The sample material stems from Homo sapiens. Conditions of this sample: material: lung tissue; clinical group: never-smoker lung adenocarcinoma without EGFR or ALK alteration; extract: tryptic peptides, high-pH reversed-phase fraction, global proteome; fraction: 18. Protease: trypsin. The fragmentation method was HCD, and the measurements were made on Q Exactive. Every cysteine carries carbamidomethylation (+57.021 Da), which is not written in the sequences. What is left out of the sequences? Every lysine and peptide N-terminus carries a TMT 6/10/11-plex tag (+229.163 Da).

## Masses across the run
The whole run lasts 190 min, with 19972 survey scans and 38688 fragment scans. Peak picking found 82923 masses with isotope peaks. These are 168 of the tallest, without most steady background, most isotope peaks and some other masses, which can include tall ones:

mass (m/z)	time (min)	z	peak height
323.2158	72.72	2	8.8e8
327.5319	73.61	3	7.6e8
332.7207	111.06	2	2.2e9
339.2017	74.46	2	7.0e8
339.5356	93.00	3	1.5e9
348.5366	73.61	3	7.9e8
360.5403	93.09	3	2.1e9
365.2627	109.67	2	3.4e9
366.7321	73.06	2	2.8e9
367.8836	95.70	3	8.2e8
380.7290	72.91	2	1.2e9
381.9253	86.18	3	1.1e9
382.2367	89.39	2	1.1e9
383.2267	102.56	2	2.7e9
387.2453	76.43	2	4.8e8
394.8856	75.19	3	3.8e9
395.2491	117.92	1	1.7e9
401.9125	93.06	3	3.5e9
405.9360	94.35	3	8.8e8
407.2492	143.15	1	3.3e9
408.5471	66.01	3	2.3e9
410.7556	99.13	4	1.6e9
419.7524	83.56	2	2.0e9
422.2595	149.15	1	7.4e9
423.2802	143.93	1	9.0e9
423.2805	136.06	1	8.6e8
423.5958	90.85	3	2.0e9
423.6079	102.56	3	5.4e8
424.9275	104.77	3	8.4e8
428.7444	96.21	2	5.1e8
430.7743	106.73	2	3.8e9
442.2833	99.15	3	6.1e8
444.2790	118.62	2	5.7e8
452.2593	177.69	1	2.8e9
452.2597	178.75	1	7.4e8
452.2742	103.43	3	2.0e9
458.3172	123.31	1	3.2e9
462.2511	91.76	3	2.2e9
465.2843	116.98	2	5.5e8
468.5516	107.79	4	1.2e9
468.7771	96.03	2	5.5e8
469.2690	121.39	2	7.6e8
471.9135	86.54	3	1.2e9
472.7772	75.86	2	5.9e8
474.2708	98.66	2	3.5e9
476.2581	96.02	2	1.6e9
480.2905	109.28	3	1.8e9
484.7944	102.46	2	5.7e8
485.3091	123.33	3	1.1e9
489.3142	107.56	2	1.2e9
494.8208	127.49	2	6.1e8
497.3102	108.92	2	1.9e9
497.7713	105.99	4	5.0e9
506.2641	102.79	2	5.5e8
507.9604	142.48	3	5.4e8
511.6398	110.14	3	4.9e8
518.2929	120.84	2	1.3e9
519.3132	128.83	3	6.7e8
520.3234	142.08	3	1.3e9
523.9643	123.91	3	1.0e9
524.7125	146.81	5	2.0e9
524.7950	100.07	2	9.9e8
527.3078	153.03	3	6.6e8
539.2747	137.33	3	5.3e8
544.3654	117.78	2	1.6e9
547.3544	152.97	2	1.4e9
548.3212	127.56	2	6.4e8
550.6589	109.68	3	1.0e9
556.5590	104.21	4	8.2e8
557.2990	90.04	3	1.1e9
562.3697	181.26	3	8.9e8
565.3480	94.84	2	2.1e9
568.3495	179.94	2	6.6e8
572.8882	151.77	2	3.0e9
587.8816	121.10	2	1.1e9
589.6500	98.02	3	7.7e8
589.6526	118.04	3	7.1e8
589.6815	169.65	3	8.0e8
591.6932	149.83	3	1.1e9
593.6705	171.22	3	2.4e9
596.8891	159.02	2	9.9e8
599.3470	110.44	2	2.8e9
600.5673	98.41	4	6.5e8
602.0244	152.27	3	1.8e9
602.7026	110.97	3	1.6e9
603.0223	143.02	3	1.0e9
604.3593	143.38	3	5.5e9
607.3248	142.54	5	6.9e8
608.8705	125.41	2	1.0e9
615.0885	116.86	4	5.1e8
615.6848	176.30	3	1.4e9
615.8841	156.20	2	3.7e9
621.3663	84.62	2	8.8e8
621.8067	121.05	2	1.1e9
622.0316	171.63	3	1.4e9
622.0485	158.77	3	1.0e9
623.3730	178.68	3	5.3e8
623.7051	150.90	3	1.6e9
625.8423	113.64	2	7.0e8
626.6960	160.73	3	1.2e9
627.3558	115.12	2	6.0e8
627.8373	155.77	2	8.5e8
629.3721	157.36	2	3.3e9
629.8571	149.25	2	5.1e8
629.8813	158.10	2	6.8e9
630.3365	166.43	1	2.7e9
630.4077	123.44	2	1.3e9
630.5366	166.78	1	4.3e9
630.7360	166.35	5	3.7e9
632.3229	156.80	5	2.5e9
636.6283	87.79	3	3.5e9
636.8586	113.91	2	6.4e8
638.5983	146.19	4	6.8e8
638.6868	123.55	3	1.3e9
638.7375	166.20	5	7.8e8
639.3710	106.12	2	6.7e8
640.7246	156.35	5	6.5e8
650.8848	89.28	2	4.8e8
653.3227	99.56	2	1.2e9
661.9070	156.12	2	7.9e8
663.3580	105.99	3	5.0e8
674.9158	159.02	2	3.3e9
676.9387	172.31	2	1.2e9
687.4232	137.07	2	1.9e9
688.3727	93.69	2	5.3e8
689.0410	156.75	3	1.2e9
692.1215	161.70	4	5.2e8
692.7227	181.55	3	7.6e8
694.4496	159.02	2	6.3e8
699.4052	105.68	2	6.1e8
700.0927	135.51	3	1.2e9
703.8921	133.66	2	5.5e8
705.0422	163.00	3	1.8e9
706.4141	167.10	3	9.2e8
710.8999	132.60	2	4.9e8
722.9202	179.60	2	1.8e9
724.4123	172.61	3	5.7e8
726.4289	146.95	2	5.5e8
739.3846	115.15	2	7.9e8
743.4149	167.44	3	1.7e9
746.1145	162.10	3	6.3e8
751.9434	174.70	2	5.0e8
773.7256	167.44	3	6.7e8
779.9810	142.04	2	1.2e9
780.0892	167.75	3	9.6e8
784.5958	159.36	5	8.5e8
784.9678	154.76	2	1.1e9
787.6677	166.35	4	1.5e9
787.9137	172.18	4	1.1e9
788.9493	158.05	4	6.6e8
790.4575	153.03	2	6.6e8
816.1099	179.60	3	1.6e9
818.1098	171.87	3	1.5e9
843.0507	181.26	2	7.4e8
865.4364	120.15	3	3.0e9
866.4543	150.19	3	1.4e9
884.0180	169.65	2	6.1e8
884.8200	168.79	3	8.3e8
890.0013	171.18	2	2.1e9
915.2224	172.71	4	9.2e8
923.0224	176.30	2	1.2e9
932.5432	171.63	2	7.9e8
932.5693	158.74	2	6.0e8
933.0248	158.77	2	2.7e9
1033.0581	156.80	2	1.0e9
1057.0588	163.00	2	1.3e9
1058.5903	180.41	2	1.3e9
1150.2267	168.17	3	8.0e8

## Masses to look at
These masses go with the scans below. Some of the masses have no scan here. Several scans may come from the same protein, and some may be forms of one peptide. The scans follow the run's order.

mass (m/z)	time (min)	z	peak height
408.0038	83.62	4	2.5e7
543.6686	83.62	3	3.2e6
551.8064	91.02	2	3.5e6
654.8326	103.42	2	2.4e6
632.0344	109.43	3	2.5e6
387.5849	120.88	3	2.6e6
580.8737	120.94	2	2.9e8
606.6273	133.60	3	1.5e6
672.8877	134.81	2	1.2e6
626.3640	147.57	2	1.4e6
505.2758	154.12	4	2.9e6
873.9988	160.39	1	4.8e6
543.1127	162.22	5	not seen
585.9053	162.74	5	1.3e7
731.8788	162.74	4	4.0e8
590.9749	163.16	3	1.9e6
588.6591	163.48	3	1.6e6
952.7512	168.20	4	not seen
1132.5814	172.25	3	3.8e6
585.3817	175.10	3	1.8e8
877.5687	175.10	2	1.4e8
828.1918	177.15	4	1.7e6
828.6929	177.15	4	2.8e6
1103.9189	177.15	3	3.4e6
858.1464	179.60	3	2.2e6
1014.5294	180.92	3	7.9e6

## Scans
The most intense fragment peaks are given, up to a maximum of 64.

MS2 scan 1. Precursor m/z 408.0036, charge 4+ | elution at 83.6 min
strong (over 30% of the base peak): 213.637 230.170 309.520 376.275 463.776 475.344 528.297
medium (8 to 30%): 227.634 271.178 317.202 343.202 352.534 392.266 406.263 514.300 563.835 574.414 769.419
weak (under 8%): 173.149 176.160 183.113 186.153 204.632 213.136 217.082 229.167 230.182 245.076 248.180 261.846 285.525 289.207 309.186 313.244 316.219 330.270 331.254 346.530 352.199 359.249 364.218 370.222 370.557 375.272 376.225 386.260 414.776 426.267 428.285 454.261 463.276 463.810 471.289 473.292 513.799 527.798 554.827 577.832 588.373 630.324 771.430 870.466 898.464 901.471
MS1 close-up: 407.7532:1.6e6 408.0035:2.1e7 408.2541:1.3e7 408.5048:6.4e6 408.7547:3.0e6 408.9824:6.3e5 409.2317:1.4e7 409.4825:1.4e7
Peak assignments: 217.08 (internal DE-CO), 227.63 (b2(2+)), 230.17 (tag ion), 245.08 (internal DE), 271.18 (b3(3+)), 289.21 (a1), 309.52 (b4(3+)), 317.20 (b1), 352.53 (b5(3+)), 359.25 (y1-NH3), 376.28 (y1), 406.26 (b3(2+)), 426.27 (a2), 454.26 (b2), 463.78 (b4(2+)), 473.29 (internal KD), 475.34 (y2), 528.30 (b5(2+)), 574.41 (y3), 577.83 (b6(2+)), 588.37 (y6(2+))
Top hit: SHKDEVVK - high, 99%

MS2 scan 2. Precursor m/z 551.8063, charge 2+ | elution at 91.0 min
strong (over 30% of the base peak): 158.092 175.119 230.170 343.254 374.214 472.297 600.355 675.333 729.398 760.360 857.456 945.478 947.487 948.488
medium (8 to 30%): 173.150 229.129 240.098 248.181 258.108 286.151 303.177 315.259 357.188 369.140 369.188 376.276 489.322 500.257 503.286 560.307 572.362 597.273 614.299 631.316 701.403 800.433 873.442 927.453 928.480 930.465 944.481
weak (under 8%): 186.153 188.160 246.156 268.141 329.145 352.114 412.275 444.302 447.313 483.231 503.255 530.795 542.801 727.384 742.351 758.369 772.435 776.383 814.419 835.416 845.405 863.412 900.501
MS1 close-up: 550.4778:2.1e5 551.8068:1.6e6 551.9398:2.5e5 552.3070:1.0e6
Peak assignments: 158.09 (y1-NH3), 175.12 (y1), 229.13 (y2-NH3), 230.17 (tag ion), 240.10 (internal EQ-H2O), 246.16 (y2), 258.11 (internal EQ), 286.15 (y3-NH3), 303.18 (y3), 315.26 (a1), 329.15 (internal QEA), 343.25 (b1), 357.19 (y4-NH3), 374.21 (y4), 444.30 (a2), 472.30 (b2), 503.26 (y5), 542.80 (prec-H2O(2+)), 572.36 (a3), 600.36 (b3), 631.32 (y6), 701.40 (a4), 729.40 (b4), 742.35 (y7-H2O), 760.36 (y7), 772.44 (a5), 800.43 (b5), 857.46 (b6)
Top hit: LEQEAGAR - high, 99%

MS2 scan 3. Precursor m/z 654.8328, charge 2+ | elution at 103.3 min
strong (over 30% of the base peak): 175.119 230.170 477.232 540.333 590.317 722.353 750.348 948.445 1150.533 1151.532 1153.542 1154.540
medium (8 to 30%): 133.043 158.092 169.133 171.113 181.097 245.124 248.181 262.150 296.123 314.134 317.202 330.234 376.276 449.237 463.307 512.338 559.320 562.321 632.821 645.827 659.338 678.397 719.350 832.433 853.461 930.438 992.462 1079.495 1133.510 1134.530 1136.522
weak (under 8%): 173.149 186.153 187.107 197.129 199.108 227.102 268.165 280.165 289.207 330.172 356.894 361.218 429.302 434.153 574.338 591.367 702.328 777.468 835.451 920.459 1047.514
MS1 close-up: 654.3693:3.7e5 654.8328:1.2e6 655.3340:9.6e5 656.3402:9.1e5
Peak assignments: 133.04 (Imm-C(cam)), 158.09 (y1-NH3), 175.12 (y1), 230.17 (tag ion), 245.12 (y2-NH3), 262.15 (y2), 280.17 (y5(2+)), 289.21 (a1), 317.20 (b1), 361.22 (y3), 434.15 (internal CLC), 449.24 (a2), 477.23 (b2), 559.32 (y5), 562.32 (a3), 590.32 (b3), 645.83 (prec-H2O(2+)), 702.33 (y6-NH3), 719.35 (y6), 722.35 (a4), 750.35 (b4), 832.43 (y7), 930.44 (b6-H2O), 948.45 (b6), 992.46 (y8), 1047.51 (b7)
Top hit: SCLCPTVSR - high, 99%

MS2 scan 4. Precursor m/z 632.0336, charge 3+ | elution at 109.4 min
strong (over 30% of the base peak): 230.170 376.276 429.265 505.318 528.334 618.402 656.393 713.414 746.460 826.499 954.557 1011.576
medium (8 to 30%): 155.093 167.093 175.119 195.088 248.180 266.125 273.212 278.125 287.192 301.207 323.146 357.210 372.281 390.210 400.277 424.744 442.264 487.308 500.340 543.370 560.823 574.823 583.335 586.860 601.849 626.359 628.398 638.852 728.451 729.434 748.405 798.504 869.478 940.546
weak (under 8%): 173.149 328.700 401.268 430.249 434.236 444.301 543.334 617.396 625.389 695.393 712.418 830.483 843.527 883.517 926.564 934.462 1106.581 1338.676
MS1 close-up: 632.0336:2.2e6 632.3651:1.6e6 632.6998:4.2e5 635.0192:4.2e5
Peak assignments: 167.09 (internal GH-CO), 195.09 (internal GH), 230.17 (tag ion), 266.13 (internal HQ), 273.21 (a1), 301.21 (b1), 323.15 (internal QGH), 376.28 (y1), 401.27 (a2), 429.27 (b2), 442.26 (y5(2+)), 487.31 (y2-H2O), 500.34 (a3), 505.32 (y2), 528.33 (b3), 574.82 (b9(2+)), 618.40 (y3), 626.36 (prec-NH3(3+)), 628.40 (a4), 638.85 (b10(2+)), 656.39 (b4), 695.39 (b11(2+)), 713.41 (b5), 728.45 (y4-H2O), 729.43 (y4-NH3), 746.46 (y4), 798.50 (a6), 826.50 (b6), 883.52 (y5), 926.56 (a7), 940.55 (y6), 954.56 (b7), 1011.58 (b8)
Top hit: AQVQGLQGHQLEK - high, 99%

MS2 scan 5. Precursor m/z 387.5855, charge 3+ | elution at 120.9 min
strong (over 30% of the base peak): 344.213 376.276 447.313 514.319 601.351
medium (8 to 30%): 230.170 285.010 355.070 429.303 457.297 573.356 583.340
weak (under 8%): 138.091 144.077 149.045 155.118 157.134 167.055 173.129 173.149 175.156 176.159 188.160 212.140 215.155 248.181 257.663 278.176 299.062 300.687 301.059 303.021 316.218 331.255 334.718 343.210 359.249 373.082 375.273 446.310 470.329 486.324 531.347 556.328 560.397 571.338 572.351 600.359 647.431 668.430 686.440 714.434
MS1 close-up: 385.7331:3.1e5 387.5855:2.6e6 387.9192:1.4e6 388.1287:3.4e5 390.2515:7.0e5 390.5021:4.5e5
Peak assignments: 230.17 (tag ion), 316.22 (a1), 344.21 (b1), 359.25 (y1-NH3), 376.28 (y1), 429.30 (a2), 447.31 (y2), 457.30 (b2), 486.32 (a3), 514.32 (b3), 560.40 (y3), 573.36 (a4), 583.34 (b4-H2O), 601.35 (b4), 647.43 (y4), 686.44 (y5-H2O), 714.43 (b5)
Top hit: NLGSIAK - high, 99%

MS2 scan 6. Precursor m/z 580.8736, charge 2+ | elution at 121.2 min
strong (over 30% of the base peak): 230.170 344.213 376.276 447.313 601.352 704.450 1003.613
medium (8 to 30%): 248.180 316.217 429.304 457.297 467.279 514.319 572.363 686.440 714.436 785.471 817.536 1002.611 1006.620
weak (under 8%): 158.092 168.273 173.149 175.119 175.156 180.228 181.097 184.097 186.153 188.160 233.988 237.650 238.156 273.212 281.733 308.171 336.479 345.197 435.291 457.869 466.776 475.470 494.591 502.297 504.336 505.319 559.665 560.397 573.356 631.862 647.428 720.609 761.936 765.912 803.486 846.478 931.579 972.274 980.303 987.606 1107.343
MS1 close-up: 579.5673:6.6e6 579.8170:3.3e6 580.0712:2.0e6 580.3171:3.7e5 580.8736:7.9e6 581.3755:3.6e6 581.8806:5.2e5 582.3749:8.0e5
The same neutral mass as scan 5, at another charge and at about the same time. Shared peaks include scan 5's b2, b3, b4, b5, y1, y2, y3 and y4.
Peak assignments: 230.17 (tag ion), 316.22 (a1), 344.21 (b1), 376.28 (y1), 429.30 (a2), 447.31 (y2), 457.30 (b2), 514.32 (b3), 560.40 (y3), 572.36 (prec-NH3(2+)), 573.36 (a4), 601.35 (b4), 647.43 (y4), 686.44 (y5-H2O), 704.45 (y5), 714.44 (b5), 785.47 (b6), 817.54 (y6)
Top hit: NLGSIAK - high, 99%

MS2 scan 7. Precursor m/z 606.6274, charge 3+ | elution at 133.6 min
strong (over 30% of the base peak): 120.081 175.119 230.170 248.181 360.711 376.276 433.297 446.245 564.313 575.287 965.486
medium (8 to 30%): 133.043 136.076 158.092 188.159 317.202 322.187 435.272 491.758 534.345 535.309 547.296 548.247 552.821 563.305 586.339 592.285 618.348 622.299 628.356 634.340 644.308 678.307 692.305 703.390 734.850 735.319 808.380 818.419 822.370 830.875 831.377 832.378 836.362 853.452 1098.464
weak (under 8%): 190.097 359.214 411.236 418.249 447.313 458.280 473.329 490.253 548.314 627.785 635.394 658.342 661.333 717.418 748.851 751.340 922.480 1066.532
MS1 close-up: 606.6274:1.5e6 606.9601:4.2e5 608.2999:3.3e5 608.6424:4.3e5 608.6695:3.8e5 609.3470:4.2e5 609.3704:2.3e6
Peak assignments: 120.08 (Imm-F), 133.04 (Imm-C(cam)), 158.09 (y1-NH3), 175.12 (y1), 230.17 (tag ion), 317.20 (b1), 322.19 (y2), 360.71 (y5(2+)), 418.25 (a2), 435.27 (y3), 446.25 (b2), 491.76 (y7(2+)), 547.30 (a3), 548.25 (internal FDRE), 564.31 (y4), 575.29 (b3), 622.30 (y9(2+)), 627.79 (b8(2+)), 678.31 (y10-NH3(2+)), 692.31 (b9(2+)), 703.39 (y5-NH3), 735.32 (b4), 748.85 (b10(2+)), 751.34 (y11(2+)), 818.42 (y6-NH3), 836.36 (b5), 965.49 (y7-NH3), 1066.53 (y8-NH3), 1098.46 (b7)
Top hit: SEECTFDRELFR - high, 99%

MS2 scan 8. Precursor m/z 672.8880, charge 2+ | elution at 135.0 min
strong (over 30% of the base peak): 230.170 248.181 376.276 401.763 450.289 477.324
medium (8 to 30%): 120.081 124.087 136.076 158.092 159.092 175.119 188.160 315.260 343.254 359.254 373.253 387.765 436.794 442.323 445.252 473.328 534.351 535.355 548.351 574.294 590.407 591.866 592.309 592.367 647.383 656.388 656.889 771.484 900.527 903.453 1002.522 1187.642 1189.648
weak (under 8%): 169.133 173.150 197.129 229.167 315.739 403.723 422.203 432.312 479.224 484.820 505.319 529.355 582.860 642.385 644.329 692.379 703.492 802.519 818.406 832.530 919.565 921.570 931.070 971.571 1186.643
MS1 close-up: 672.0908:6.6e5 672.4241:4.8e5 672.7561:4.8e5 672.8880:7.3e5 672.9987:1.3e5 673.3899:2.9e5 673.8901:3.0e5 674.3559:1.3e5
Peak assignments: 158.09 (y1-NH3), 175.12 (y1), 230.17 (tag ion), 315.26 (a1), 343.25 (b1), 442.32 (b2), 445.25 (y4), 529.36 (b3), 574.29 (y5), 771.48 (b5), 900.53 (b6), 903.45 (y8), 1002.52 (y9)
Top hit: LVSLEEAQAR - high, 99%

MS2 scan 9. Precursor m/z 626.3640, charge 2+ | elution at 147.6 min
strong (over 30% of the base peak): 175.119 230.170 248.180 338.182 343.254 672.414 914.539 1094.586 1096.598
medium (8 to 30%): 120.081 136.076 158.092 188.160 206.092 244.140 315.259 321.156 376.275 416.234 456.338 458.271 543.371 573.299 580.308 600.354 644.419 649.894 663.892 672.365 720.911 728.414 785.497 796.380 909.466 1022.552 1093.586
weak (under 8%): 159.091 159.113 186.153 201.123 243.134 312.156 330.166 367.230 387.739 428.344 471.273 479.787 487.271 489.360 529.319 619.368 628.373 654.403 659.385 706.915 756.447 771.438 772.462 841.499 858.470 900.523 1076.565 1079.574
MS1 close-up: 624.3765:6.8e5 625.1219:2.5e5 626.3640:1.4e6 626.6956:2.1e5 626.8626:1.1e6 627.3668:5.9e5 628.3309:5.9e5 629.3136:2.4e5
Peak assignments: 136.08 (Imm-Y), 158.09 (y1-NH3), 175.12 (y1), 201.12 (internal IS), 230.17 (tag ion), 243.13 (internal EI), 312.16 (internal ISE-H2O), 315.26 (a1), 321.16 (y2-NH3), 330.17 (internal ISE), 338.18 (y2), 343.25 (b1), 428.34 (a2), 456.34 (b2), 543.37 (b3), 580.31 (y4), 644.42 (a4), 654.40 (b4-H2O), 672.41 (b4), 785.50 (b5), 796.38 (y6), 909.47 (y7), 914.54 (b6)
Top hit: LISEIEYR - fairly high, 90%
Another precursor seems to contribute: ELGAQLHQLVLNSAR, 3+, precursor 626.70. Ions: 529.32 (b3), 600.35 (b4), 659.39 (y6), 728.41 (b5), 772.46 (y7), 841.50 (b6), 900.52 (y8)

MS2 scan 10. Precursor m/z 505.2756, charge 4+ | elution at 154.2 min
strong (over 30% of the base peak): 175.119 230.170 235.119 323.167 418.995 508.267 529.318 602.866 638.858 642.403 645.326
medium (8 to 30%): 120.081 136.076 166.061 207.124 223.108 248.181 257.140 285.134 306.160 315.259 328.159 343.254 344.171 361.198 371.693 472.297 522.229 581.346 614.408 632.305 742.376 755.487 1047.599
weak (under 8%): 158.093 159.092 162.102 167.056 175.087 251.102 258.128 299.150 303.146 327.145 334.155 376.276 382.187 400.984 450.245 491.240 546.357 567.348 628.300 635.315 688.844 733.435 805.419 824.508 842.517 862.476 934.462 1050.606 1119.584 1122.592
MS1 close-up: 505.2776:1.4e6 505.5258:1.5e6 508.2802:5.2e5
Peak assignments: 120.08 (Imm-F), 136.08 (Imm-Y), 158.09 (y1-NH3), 159.09 (Imm-W), 175.12 (y1), 207.12 (internal PH-CO), 223.11 (internal SY-CO), 230.17 (tag ion), 235.12 (internal PH), 251.10 (internal SY), 257.14 (internal HF-CO), 285.13 (internal HF), 306.16 (internal FW-CO), 315.26 (a1), 323.17 (y4(2+)), 334.16 (internal FW), 343.25 (b1), 344.17 (y2-NH3), 361.20 (y2), 371.69 (y5(2+)), 382.19 (internal PHF), 472.30 (b2), 491.24 (y3-NH3), 508.27 (y3), 522.23 (internal SYRD), 529.32 (b3), 581.35 (b8(2+)), 614.41 (a4), 628.30 (y4-NH3), 632.31 (y9(2+)), 638.86 (b9(2+)), 642.40 (b4), 645.33 (y4), 688.84 (y10(2+)), 742.38 (y5), 755.49 (b5), 824.51 (b6-H2O), 842.52 (b6)
Top hit: IEGLISYRDPHFWR - high, 99%

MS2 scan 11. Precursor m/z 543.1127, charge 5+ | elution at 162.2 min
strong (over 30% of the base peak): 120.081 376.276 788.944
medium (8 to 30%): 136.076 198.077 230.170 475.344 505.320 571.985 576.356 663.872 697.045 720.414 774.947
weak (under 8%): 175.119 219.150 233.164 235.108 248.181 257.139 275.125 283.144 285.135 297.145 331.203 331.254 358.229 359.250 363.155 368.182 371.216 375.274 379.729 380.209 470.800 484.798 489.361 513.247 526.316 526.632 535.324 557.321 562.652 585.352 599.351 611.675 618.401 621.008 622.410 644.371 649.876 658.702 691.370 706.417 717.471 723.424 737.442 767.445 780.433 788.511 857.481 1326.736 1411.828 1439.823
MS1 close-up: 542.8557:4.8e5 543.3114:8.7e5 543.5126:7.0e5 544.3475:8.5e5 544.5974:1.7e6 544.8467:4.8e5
Peak assignments: 120.08 (Imm-F), 230.17 (tag ion), 257.14 (internal HF-CO), 275.13 (internal HH), 285.14 (internal HF), 331.20 (b3(2+)), 358.23 (b1), 359.25 (y1-NH3), 371.22 (b4-NH3(2+)), 376.28 (y1), 379.73 (b4(2+)), 475.34 (y2), 484.80 (b6(2+)), 513.25 (internal HFLD), 526.32 (b7-H2O(2+)), 535.32 (b7(2+)), 571.99 (b12(3+)), 599.35 (b8(2+)), 621.01 (b13(3+)), 622.41 (y3), 644.37 (b3-NH3), 658.70 (b14(3+)), 663.87 (b9(2+)), 697.05 (b15(3+)), 720.41 (b10(2+)), 737.44 (y4), 780.43 (b11-NH3(2+)), 788.94 (b11(2+)), 857.48 (b12(2+)), 1326.74 (b9), 1411.83 (a10), 1439.82 (b10)
Top hit: QFRPPITQEIHHFLDFVK at M+1 - high, 99%

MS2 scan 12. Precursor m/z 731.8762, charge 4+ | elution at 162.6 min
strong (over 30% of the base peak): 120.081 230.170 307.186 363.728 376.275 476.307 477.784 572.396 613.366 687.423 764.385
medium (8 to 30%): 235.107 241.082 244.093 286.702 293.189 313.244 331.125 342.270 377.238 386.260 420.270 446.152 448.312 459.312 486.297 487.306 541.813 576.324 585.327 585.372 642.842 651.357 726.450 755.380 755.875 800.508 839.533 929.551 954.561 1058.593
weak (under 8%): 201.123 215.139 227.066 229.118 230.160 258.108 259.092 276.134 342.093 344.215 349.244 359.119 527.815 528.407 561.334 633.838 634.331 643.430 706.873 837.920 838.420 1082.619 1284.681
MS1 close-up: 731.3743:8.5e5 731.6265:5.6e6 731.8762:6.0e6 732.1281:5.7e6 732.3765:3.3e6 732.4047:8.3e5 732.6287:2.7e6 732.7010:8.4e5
Peak assignments: 120.08 (Imm-F), 201.12 (internal LD-CO), 229.12 (internal LD), 230.17 (tag ion), 241.08 (internal EE-H2O), 244.09 (internal DQ), 258.11 (internal QE), 259.09 (internal EE), 276.13 (internal FQ), 307.19 (b3(2+)), 331.13 (internal DQS), 349.24 (a1), 359.12 (internal DQD), 363.73 (b4(2+)), 376.28 (y1), 377.24 (b1), 420.27 (b5(2+)), 446.15 (internal DQSD), 448.31 (a2), 459.31 (y2-CH4SO), 476.31 (b2), 477.78 (b6(2+)), 541.81 (b7(2+)), 572.40 (y3-CH4SO), 576.32 (b8-H2O(2+)), 585.33 (b8(2+)), 585.37 (a3), 613.37 (b3), 633.84 (b9-H2O(2+)), 634.33 (b9-NH3(2+)), 642.84 (b9(2+)), 687.42 (y4-CH4SO), 706.87 (b10(2+)), 726.45 (b4), 755.38 (b11-H2O(2+)), 755.88 (b11-NH3(2+)), 764.39 (b11(2+)), 800.51 (y5-CH4SO), 837.92 (b12(2+)), 838.42 (b12(2+) 13C), 839.53 (b5), 929.55 (y6-CH4SO), 954.56 (b6), 1058.59 (y7-CH4SO), 1082.62 (b7), 1284.68 (b9)
Top hit: FVHLLDQSDQDFQEELDLM(+15.99)K - high, 99%

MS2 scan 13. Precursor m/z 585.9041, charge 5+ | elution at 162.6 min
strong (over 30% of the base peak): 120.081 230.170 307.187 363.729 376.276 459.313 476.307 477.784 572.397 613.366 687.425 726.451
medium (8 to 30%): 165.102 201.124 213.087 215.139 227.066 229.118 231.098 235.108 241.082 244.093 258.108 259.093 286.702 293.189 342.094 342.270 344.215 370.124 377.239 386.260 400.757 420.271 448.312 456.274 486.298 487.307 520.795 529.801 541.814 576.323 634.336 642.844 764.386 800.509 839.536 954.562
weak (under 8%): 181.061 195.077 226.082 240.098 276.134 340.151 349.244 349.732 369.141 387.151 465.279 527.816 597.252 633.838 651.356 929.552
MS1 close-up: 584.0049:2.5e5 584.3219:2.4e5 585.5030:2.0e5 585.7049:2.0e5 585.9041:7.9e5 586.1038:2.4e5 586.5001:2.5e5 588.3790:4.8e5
Peak assignments: 120.08 (Imm-F), 201.12 (internal LD-CO), 229.12 (internal LD), 230.17 (tag ion), 231.10 (internal EE-CO), 240.10 (internal QE-H2O), 241.08 (internal EE-H2O), 244.09 (internal DQ), 258.11 (internal QE), 259.09 (internal EE), 276.13 (internal FQ), 307.19 (b3(2+)), 349.24 (a1), 363.73 (b4(2+)), 369.14 (internal QEE-H2O), 376.28 (y1), 377.24 (b1), 387.15 (internal QEE), 420.27 (b5(2+)), 448.31 (a2), 459.31 (y2-CH4SO), 476.31 (b2), 477.78 (b6(2+)), 541.81 (b7(2+)), 572.40 (y3-CH4SO), 576.32 (b8-H2O(2+)), 613.37 (b3), 633.84 (b9-H2O(2+)), 634.34 (b9-NH3(2+)), 642.84 (b9(2+)), 687.43 (y4-CH4SO), 726.45 (b4), 764.39 (b11(2+)), 800.51 (y5-CH4SO), 839.54 (b5), 929.55 (y6-CH4SO), 954.56 (b6)
Top hit: FVHLLDQSDQDFQEELDLM(+15.99)K at M+1 - high, 98%

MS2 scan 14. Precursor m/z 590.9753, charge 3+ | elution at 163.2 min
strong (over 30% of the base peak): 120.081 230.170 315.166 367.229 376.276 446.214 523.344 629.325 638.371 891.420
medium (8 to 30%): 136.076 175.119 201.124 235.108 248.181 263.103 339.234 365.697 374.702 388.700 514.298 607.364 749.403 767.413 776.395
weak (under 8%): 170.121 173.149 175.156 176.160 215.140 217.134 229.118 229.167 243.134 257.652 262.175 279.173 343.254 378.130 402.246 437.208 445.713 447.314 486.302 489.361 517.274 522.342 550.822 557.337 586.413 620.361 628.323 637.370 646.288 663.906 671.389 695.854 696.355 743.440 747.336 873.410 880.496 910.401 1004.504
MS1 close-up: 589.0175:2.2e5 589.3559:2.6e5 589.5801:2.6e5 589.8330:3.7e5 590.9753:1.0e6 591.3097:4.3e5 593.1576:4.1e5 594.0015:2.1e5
Peak assignments: 120.08 (Imm-F), 201.12 (internal DL-CO), 215.14 (internal LE-CO), 229.12 (internal DL), 230.17 (tag ion), 235.11 (internal FD-CO), 243.13 (internal LE), 257.65 (b2(2+)), 262.18 (y2(2+)), 263.10 (internal FD), 315.17 (b3(2+)), 339.23 (a1), 367.23 (b1), 376.28 (y1), 378.13 (internal DFD), 388.70 (b4(2+)), 437.21 (b5-H2O(2+)), 446.21 (b5(2+)), 486.30 (a2), 514.30 (b2), 523.34 (y2), 620.36 (y3-H2O), 629.33 (b3), 638.37 (y3), 749.40 (y4-H2O), 767.41 (y4), 776.40 (b4), 873.41 (b5-H2O), 880.50 (y5), 891.42 (b5), 1004.50 (b6)
Top hit: HFDFDLEDFK - high, 99%

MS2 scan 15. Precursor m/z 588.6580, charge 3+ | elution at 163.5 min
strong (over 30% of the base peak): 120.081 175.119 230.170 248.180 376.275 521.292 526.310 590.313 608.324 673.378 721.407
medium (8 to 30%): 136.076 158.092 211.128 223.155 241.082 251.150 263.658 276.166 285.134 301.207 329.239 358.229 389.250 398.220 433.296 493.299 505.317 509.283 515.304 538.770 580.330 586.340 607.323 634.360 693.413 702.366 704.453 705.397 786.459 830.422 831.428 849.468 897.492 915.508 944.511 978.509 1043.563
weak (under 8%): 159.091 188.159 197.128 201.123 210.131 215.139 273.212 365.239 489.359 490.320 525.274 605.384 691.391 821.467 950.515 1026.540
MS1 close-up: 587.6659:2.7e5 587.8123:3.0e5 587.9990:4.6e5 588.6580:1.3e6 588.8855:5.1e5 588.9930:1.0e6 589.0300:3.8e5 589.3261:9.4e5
Peak assignments: 120.08 (Imm-F), 136.08 (Imm-Y), 158.09 (y1-NH3), 175.12 (y1), 197.13 (internal LT-H2O), 201.12 (internal SL), 215.14 (internal LT), 223.16 (internal HL-CO), 230.17 (tag ion), 251.15 (internal HL), 263.66 (y4(2+)), 273.21 (a1), 276.17 (y2), 285.13 (internal FH), 301.21 (b1), 358.23 (b2), 389.25 (y3), 398.22 (internal LFH), 493.30 (a3), 509.28 (y4-NH3), 521.29 (b3), 526.31 (y4), 580.33 (a4), 590.31 (b4-H2O), 608.32 (b4), 673.38 (y5), 693.41 (a5), 721.41 (b5), 786.46 (y6), 821.47 (a6), 849.47 (b6), 897.49 (y7-H2O), 915.51 (y7), 950.52 (a7), 978.51 (b7), 1026.54 (y8-NH3), 1043.56 (y8)
Top hit: AGYSLQELFHLTR - high, 99%

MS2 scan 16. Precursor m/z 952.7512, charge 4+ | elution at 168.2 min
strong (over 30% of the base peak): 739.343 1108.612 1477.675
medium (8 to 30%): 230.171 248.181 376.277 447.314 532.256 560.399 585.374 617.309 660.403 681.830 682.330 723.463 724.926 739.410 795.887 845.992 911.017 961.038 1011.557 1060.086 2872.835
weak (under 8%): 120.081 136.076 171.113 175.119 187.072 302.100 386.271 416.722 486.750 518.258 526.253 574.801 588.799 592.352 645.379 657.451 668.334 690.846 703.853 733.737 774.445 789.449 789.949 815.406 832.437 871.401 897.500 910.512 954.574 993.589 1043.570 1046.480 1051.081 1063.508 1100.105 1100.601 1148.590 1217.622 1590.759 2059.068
Peak assignments: 136.08 (Imm-Y), 171.11 (internal LG), 187.07 (internal GE), 230.17 (tag ion), 302.10 (internal GED), 376.28 (y1), 386.27 (b1), 416.72 (b4(2+)), 447.31 (y2), 526.25 (internal PPTTE), 532.26 (b6(2+)), 560.40 (y3), 588.80 (b7(2+)), 617.31 (b8(2+)), 660.40 (y10(2+)), 681.83 (b9(2+)), 682.33 (b9(2+) 13C), 723.46 (y4), 724.93 (y11(2+)), 739.34 (b10(2+)), 739.41 (y18(3+)), 789.45 (y12(2+)), 789.95 (y12(2+) 13C), 795.89 (b11(2+)), 815.41 (b4-NH3), 832.44 (b4), 845.99 (y13(2+)), 910.51 (y14(2+)), 911.02 (y14(2+) 13C), 961.04 (y15(2+)), 993.59 (y7), 1011.56 (y16(2+)), 1046.48 (b6-NH3), 1051.08 (y17-H2O(2+)), 1060.09 (y17(2+)), 1063.51 (b6), 1100.11 (y18-NH3(2+)), 1100.60 (y18-NH3(2+) 13C), 1108.61 (y18(2+)), 1477.68 (b10), 1590.76 (b11)
Top hit: RWMEACLGEDLPPTTELEEGLRNGVYLAK at M+2 - high, 99%

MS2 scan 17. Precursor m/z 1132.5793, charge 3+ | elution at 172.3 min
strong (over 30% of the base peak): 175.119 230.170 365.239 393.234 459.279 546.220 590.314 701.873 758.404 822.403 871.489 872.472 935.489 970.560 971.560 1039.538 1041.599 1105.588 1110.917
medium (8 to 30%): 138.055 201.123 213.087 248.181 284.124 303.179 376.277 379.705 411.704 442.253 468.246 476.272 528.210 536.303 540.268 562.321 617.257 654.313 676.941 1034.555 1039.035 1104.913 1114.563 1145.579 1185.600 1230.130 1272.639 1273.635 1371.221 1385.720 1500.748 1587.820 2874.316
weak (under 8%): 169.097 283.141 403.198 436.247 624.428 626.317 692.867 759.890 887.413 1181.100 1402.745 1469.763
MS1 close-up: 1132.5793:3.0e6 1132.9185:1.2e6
Peak assignments: 169.10 (internal PA), 175.12 (y1), 201.12 (internal LS), 213.09 (internal PD), 230.17 (tag ion), 283.14 (internal NPA), 284.12 (internal APD), 365.24 (a1), 393.23 (b1), 442.25 (y3-NH3), 459.28 (y3), 476.27 (b2-CH4SO), 540.27 (b2), 546.22 (internal PDAFD), 590.31 (b3-CH4SO), 626.32 (a3), 654.31 (b3), 692.87 (y13-H2O(2+)), 701.87 (y13(2+)), 758.40 (b5-CH4SO), 822.40 (b5), 871.49 (b6-CH4SO), 872.47 (y16(2+)), 935.49 (b6), 970.56 (b7-CH4SO), 971.56 (b7-CH4SO 13C), 1034.56 (b7), 1039.04 (y19(2+)), 1039.54 (y19(2+) 13C), 1041.60 (b8-CH4SO), 1105.59 (b8), 1114.56 (y10-NH3), 1230.13 (y23(2+)), 1272.64 (y12-NH3), 1273.64 (y12-NH3 13C), 1385.72 (y13-NH3), 1402.75 (y13), 1500.75 (y14-NH3)
Top hit: YM(+15.99)NPAIVAPDAFDIIDLSAGGQLTTDQRR at M+2 - fairly high, 90%

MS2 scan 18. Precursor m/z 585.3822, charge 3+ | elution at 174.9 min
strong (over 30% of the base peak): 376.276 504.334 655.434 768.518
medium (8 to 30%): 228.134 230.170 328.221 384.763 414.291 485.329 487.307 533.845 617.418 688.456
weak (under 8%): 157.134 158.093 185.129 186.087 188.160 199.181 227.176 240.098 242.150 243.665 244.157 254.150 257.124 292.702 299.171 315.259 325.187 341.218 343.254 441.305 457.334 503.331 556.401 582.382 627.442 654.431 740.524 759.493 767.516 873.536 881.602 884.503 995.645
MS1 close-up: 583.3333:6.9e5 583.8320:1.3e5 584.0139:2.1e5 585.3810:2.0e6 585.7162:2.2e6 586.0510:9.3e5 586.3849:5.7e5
Peak assignments: 157.13 (internal AL-CO), 158.09 (internal NA-CO), 185.13 (internal AL), 186.09 (internal NA), 199.18 (internal LI-CO), 227.18 (internal LI), 228.13 (internal IN), 230.17 (tag ion), 242.15 (internal IQ), 244.16 (y2-NH3(2+)), 257.12 (internal NAA), 299.17 (internal INA), 315.26 (a1), 341.22 (internal LIN), 343.25 (b1), 376.28 (y1), 414.29 (b2), 457.33 (a3), 485.33 (b3), 487.31 (y2-NH3), 504.33 (y2), 617.42 (y3), 627.44 (a5), 655.43 (b5), 688.46 (y4), 740.52 (a6), 759.49 (y5), 768.52 (b6), 873.54 (y6), 881.60 (b7), 995.65 (b8)
Top hit: LAAVALINAAIQK - high, 99%

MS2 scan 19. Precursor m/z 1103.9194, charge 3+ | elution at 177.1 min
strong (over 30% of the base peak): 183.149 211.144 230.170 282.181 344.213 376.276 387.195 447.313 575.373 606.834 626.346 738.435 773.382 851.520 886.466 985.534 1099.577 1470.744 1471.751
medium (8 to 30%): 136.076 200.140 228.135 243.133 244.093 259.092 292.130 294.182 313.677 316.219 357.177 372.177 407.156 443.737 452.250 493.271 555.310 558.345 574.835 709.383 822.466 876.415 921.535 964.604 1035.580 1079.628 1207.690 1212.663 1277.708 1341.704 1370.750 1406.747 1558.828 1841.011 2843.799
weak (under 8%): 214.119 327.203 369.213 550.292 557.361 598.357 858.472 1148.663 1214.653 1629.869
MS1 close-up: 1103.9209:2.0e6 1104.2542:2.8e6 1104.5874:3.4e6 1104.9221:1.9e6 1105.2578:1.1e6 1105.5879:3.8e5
Peak assignments: 136.08 (Imm-Y), 183.15 (internal PL-CO), 200.14 (internal NL-CO), 211.14 (internal PL), 214.12 (internal VN), 228.14 (internal NL), 230.17 (tag ion), 243.13 (internal LE), 244.09 (internal QD), 259.09 (internal EE), 282.18 (internal PLA), 292.13 (internal YQ), 316.22 (a1), 327.20 (internal LVN), 344.21 (b1), 357.18 (internal NLE), 369.21 (internal PLAS), 372.18 (internal LEE), 376.28 (y1), 407.16 (internal YQD), 447.31 (y2), 555.31 (b3), 557.36 (y3-H2O), 558.35 (y3-NH3), 575.37 (y3), 626.35 (b4), 709.38 (b5-CH4SO), 738.44 (y4), 773.38 (b5), 822.47 (b6-CH4SO), 851.52 (y5), 858.47 (a6), 886.47 (b6), 921.54 (b7-CH4SO), 964.60 (y6), 985.53 (b7), 1035.58 (b8-CH4SO), 1079.63 (y7), 1099.58 (b8), 1148.66 (b9-CH4SO), 1207.69 (y8), 1212.66 (b9), 1277.71 (b10-CH4SO), 1341.70 (b10), 1370.75 (y9), 1406.75 (b11-CH4SO), 1470.74 (b11), 1471.75 (b11 13C), 1558.83 (y11), 1629.87 (y12)
Top hit: NPNAM(+15.99)LVNLEEPLASTYQDILYQAK - high, 99%

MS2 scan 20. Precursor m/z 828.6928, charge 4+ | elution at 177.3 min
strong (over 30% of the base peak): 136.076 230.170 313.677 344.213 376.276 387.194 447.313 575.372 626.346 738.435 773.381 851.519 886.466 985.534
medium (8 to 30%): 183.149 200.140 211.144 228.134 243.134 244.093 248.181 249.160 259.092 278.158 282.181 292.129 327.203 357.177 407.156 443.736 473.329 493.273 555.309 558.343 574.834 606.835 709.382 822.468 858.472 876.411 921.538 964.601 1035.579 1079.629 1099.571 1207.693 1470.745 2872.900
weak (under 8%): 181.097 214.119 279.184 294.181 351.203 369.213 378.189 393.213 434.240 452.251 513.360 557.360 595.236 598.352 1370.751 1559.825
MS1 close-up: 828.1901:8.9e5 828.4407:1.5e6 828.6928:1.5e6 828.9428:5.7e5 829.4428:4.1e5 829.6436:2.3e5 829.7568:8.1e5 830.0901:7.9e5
Peak assignments: 136.08 (Imm-Y), 183.15 (internal PL-CO), 200.14 (internal NL-CO), 211.14 (internal PL), 214.12 (internal VN), 228.13 (internal NL), 230.17 (tag ion), 243.13 (internal LE), 244.09 (internal QD), 259.09 (internal EE), 282.18 (internal PLA), 292.13 (internal YQ), 327.20 (internal LVN), 344.21 (b1), 357.18 (internal NLE), 369.21 (internal PLAS), 376.28 (y1), 407.16 (internal YQD), 447.31 (y2), 555.31 (b3), 557.36 (y3-H2O), 558.34 (y3-NH3), 575.37 (y3), 598.35 (a4), 626.35 (b4), 709.38 (b5-CH4SO), 738.44 (y4), 773.38 (b5), 822.47 (b6-CH4SO), 851.52 (y5), 858.47 (a6), 886.47 (b6), 921.54 (b7-CH4SO), 964.60 (y6), 985.53 (b7), 1035.58 (b8-CH4SO), 1079.63 (y7), 1099.57 (b8), 1207.69 (y8), 1370.75 (y9), 1470.75 (b11)
Top hit: NPNAM(+15.99)LVNLEEPLASTYQDILYQAK at M+2 - high, 99%

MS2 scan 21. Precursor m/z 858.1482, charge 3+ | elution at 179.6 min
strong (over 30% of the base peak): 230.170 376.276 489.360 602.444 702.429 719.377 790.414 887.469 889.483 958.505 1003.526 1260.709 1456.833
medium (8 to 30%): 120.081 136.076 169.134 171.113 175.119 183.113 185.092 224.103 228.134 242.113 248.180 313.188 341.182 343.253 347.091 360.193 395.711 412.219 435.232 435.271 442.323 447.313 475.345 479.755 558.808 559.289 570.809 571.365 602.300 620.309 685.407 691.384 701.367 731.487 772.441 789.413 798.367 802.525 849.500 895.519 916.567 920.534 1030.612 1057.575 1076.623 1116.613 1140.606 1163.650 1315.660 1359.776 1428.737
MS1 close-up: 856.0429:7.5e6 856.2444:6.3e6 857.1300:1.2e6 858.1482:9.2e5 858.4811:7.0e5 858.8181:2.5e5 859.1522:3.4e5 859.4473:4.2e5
Peak assignments: 120.08 (Imm-F), 171.11 (internal VA), 175.12 (y1), 185.09 (internal PS), 224.10 (internal PSG-H2O), 228.13 (internal NL), 230.17 (tag ion), 242.11 (internal PSG), 341.18 (internal VPSG), 412.22 (internal PSGVA), 435.27 (y3), 559.29 (internal PSGVAF), 602.30 (b4-H2O), 620.31 (b4), 685.41 (y6-NH3), 691.38 (a5), 701.37 (b5-H2O), 702.43 (y6), 719.38 (b5), 790.41 (b6), 849.50 (y7), 889.48 (b7), 920.53 (y8), 1003.53 (b8), 1076.62 (y10), 1116.61 (b9), 1163.65 (y11), 1260.71 (y12), 1359.78 (y13), 1456.83 (y14)
Top hit: DTSSVAVNLPVPSGVAFPAVFLR - high, 99%

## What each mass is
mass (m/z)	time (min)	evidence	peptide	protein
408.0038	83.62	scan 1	SHKDEVVK	IQGAP1
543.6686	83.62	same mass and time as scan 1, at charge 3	SHKDEVVK	IQGAP1
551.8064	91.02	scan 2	LEQEAGAR	PALLD
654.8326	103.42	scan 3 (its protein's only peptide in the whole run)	SCLCPTVSR	GPCPD1 (rests on one peptide)
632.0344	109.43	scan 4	AQVQGLQGHQLEK	ARHGAP31
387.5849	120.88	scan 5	NLGSIAK	IQGAP1
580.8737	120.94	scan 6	NLGSIAK	IQGAP1
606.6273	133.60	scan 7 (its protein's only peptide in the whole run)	SEECTFDRELFR	LAMC3 (rests on one peptide)
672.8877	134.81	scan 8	LVSLEEAQAR	ARHGAP31
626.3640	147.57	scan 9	LISEIEYR	PALLD
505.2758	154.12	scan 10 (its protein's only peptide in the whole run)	IEGLISYRDPHFWR	SLC30A5 (rests on one peptide)
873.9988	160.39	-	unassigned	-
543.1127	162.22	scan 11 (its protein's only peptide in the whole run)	QFRPPITQEIHHFLDFVK at M+1	TRRAP (rests on one peptide)
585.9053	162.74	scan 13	FVHLLDQSDQDFQEELDLM(+15.99)K at M+1	IQGAP1
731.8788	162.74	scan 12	FVHLLDQSDQDFQEELDLM(+15.99)K	IQGAP1
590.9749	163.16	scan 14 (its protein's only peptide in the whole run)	HFDFDLEDFK	NIPBL (rests on one peptide)
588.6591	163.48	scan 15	AGYSLQELFHLTR	RPAP1
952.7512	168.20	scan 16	RWMEACLGEDLPPTTELEEGLRNGVYLAK at M+2	IQGAP1
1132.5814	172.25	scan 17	YM(+15.99)NPAIVAPDAFDIIDLSAGGQLTTDQRR at M+2	IQGAP1
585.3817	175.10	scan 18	LAAVALINAAIQK	IQGAP1
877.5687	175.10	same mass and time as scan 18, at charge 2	LAAVALINAAIQK	IQGAP1
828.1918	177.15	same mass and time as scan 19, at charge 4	NPNAM(+15.99)LVNLEEPLASTYQDILYQAK	IQGAP1
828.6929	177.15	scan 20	NPNAM(+15.99)LVNLEEPLASTYQDILYQAK at M+2	IQGAP1
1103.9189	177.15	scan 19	NPNAM(+15.99)LVNLEEPLASTYQDILYQAK	IQGAP1
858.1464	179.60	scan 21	DTSSVAVNLPVPSGVAFPAVFLR	RPAP1
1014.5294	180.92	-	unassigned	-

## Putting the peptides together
- Scans 1, 5, 6, 12, 13, 16, 17, 18, 19 and 20: 7 peptides of Ras GTPase-activating-like protein IQGAP1 (IQGAP1, P46940). These scans cover residues 52-80, 242-266, 389-401, 804-811, 872-891 and 1195-1230 of its 1657 residues.
- Scans 2 and 9: 2 peptides of Palladin (PALLD, Q8WX93). These scans cover residues 669-676 and 968-975 of its 1383 residues.
- Scans 4 and 8: 2 peptides of Rho GTPase-activating protein 31 (ARHGAP31, Q2M1Z3). These scans cover residues 247-256 and 929-941 of its 1444 residues.
- Scans 15 and 21: 2 peptides of RNA polymerase II-associated protein 1 (RPAP1, Q9BWH6). These scans cover residues 113-135 and 388-400 of its 1393 residues.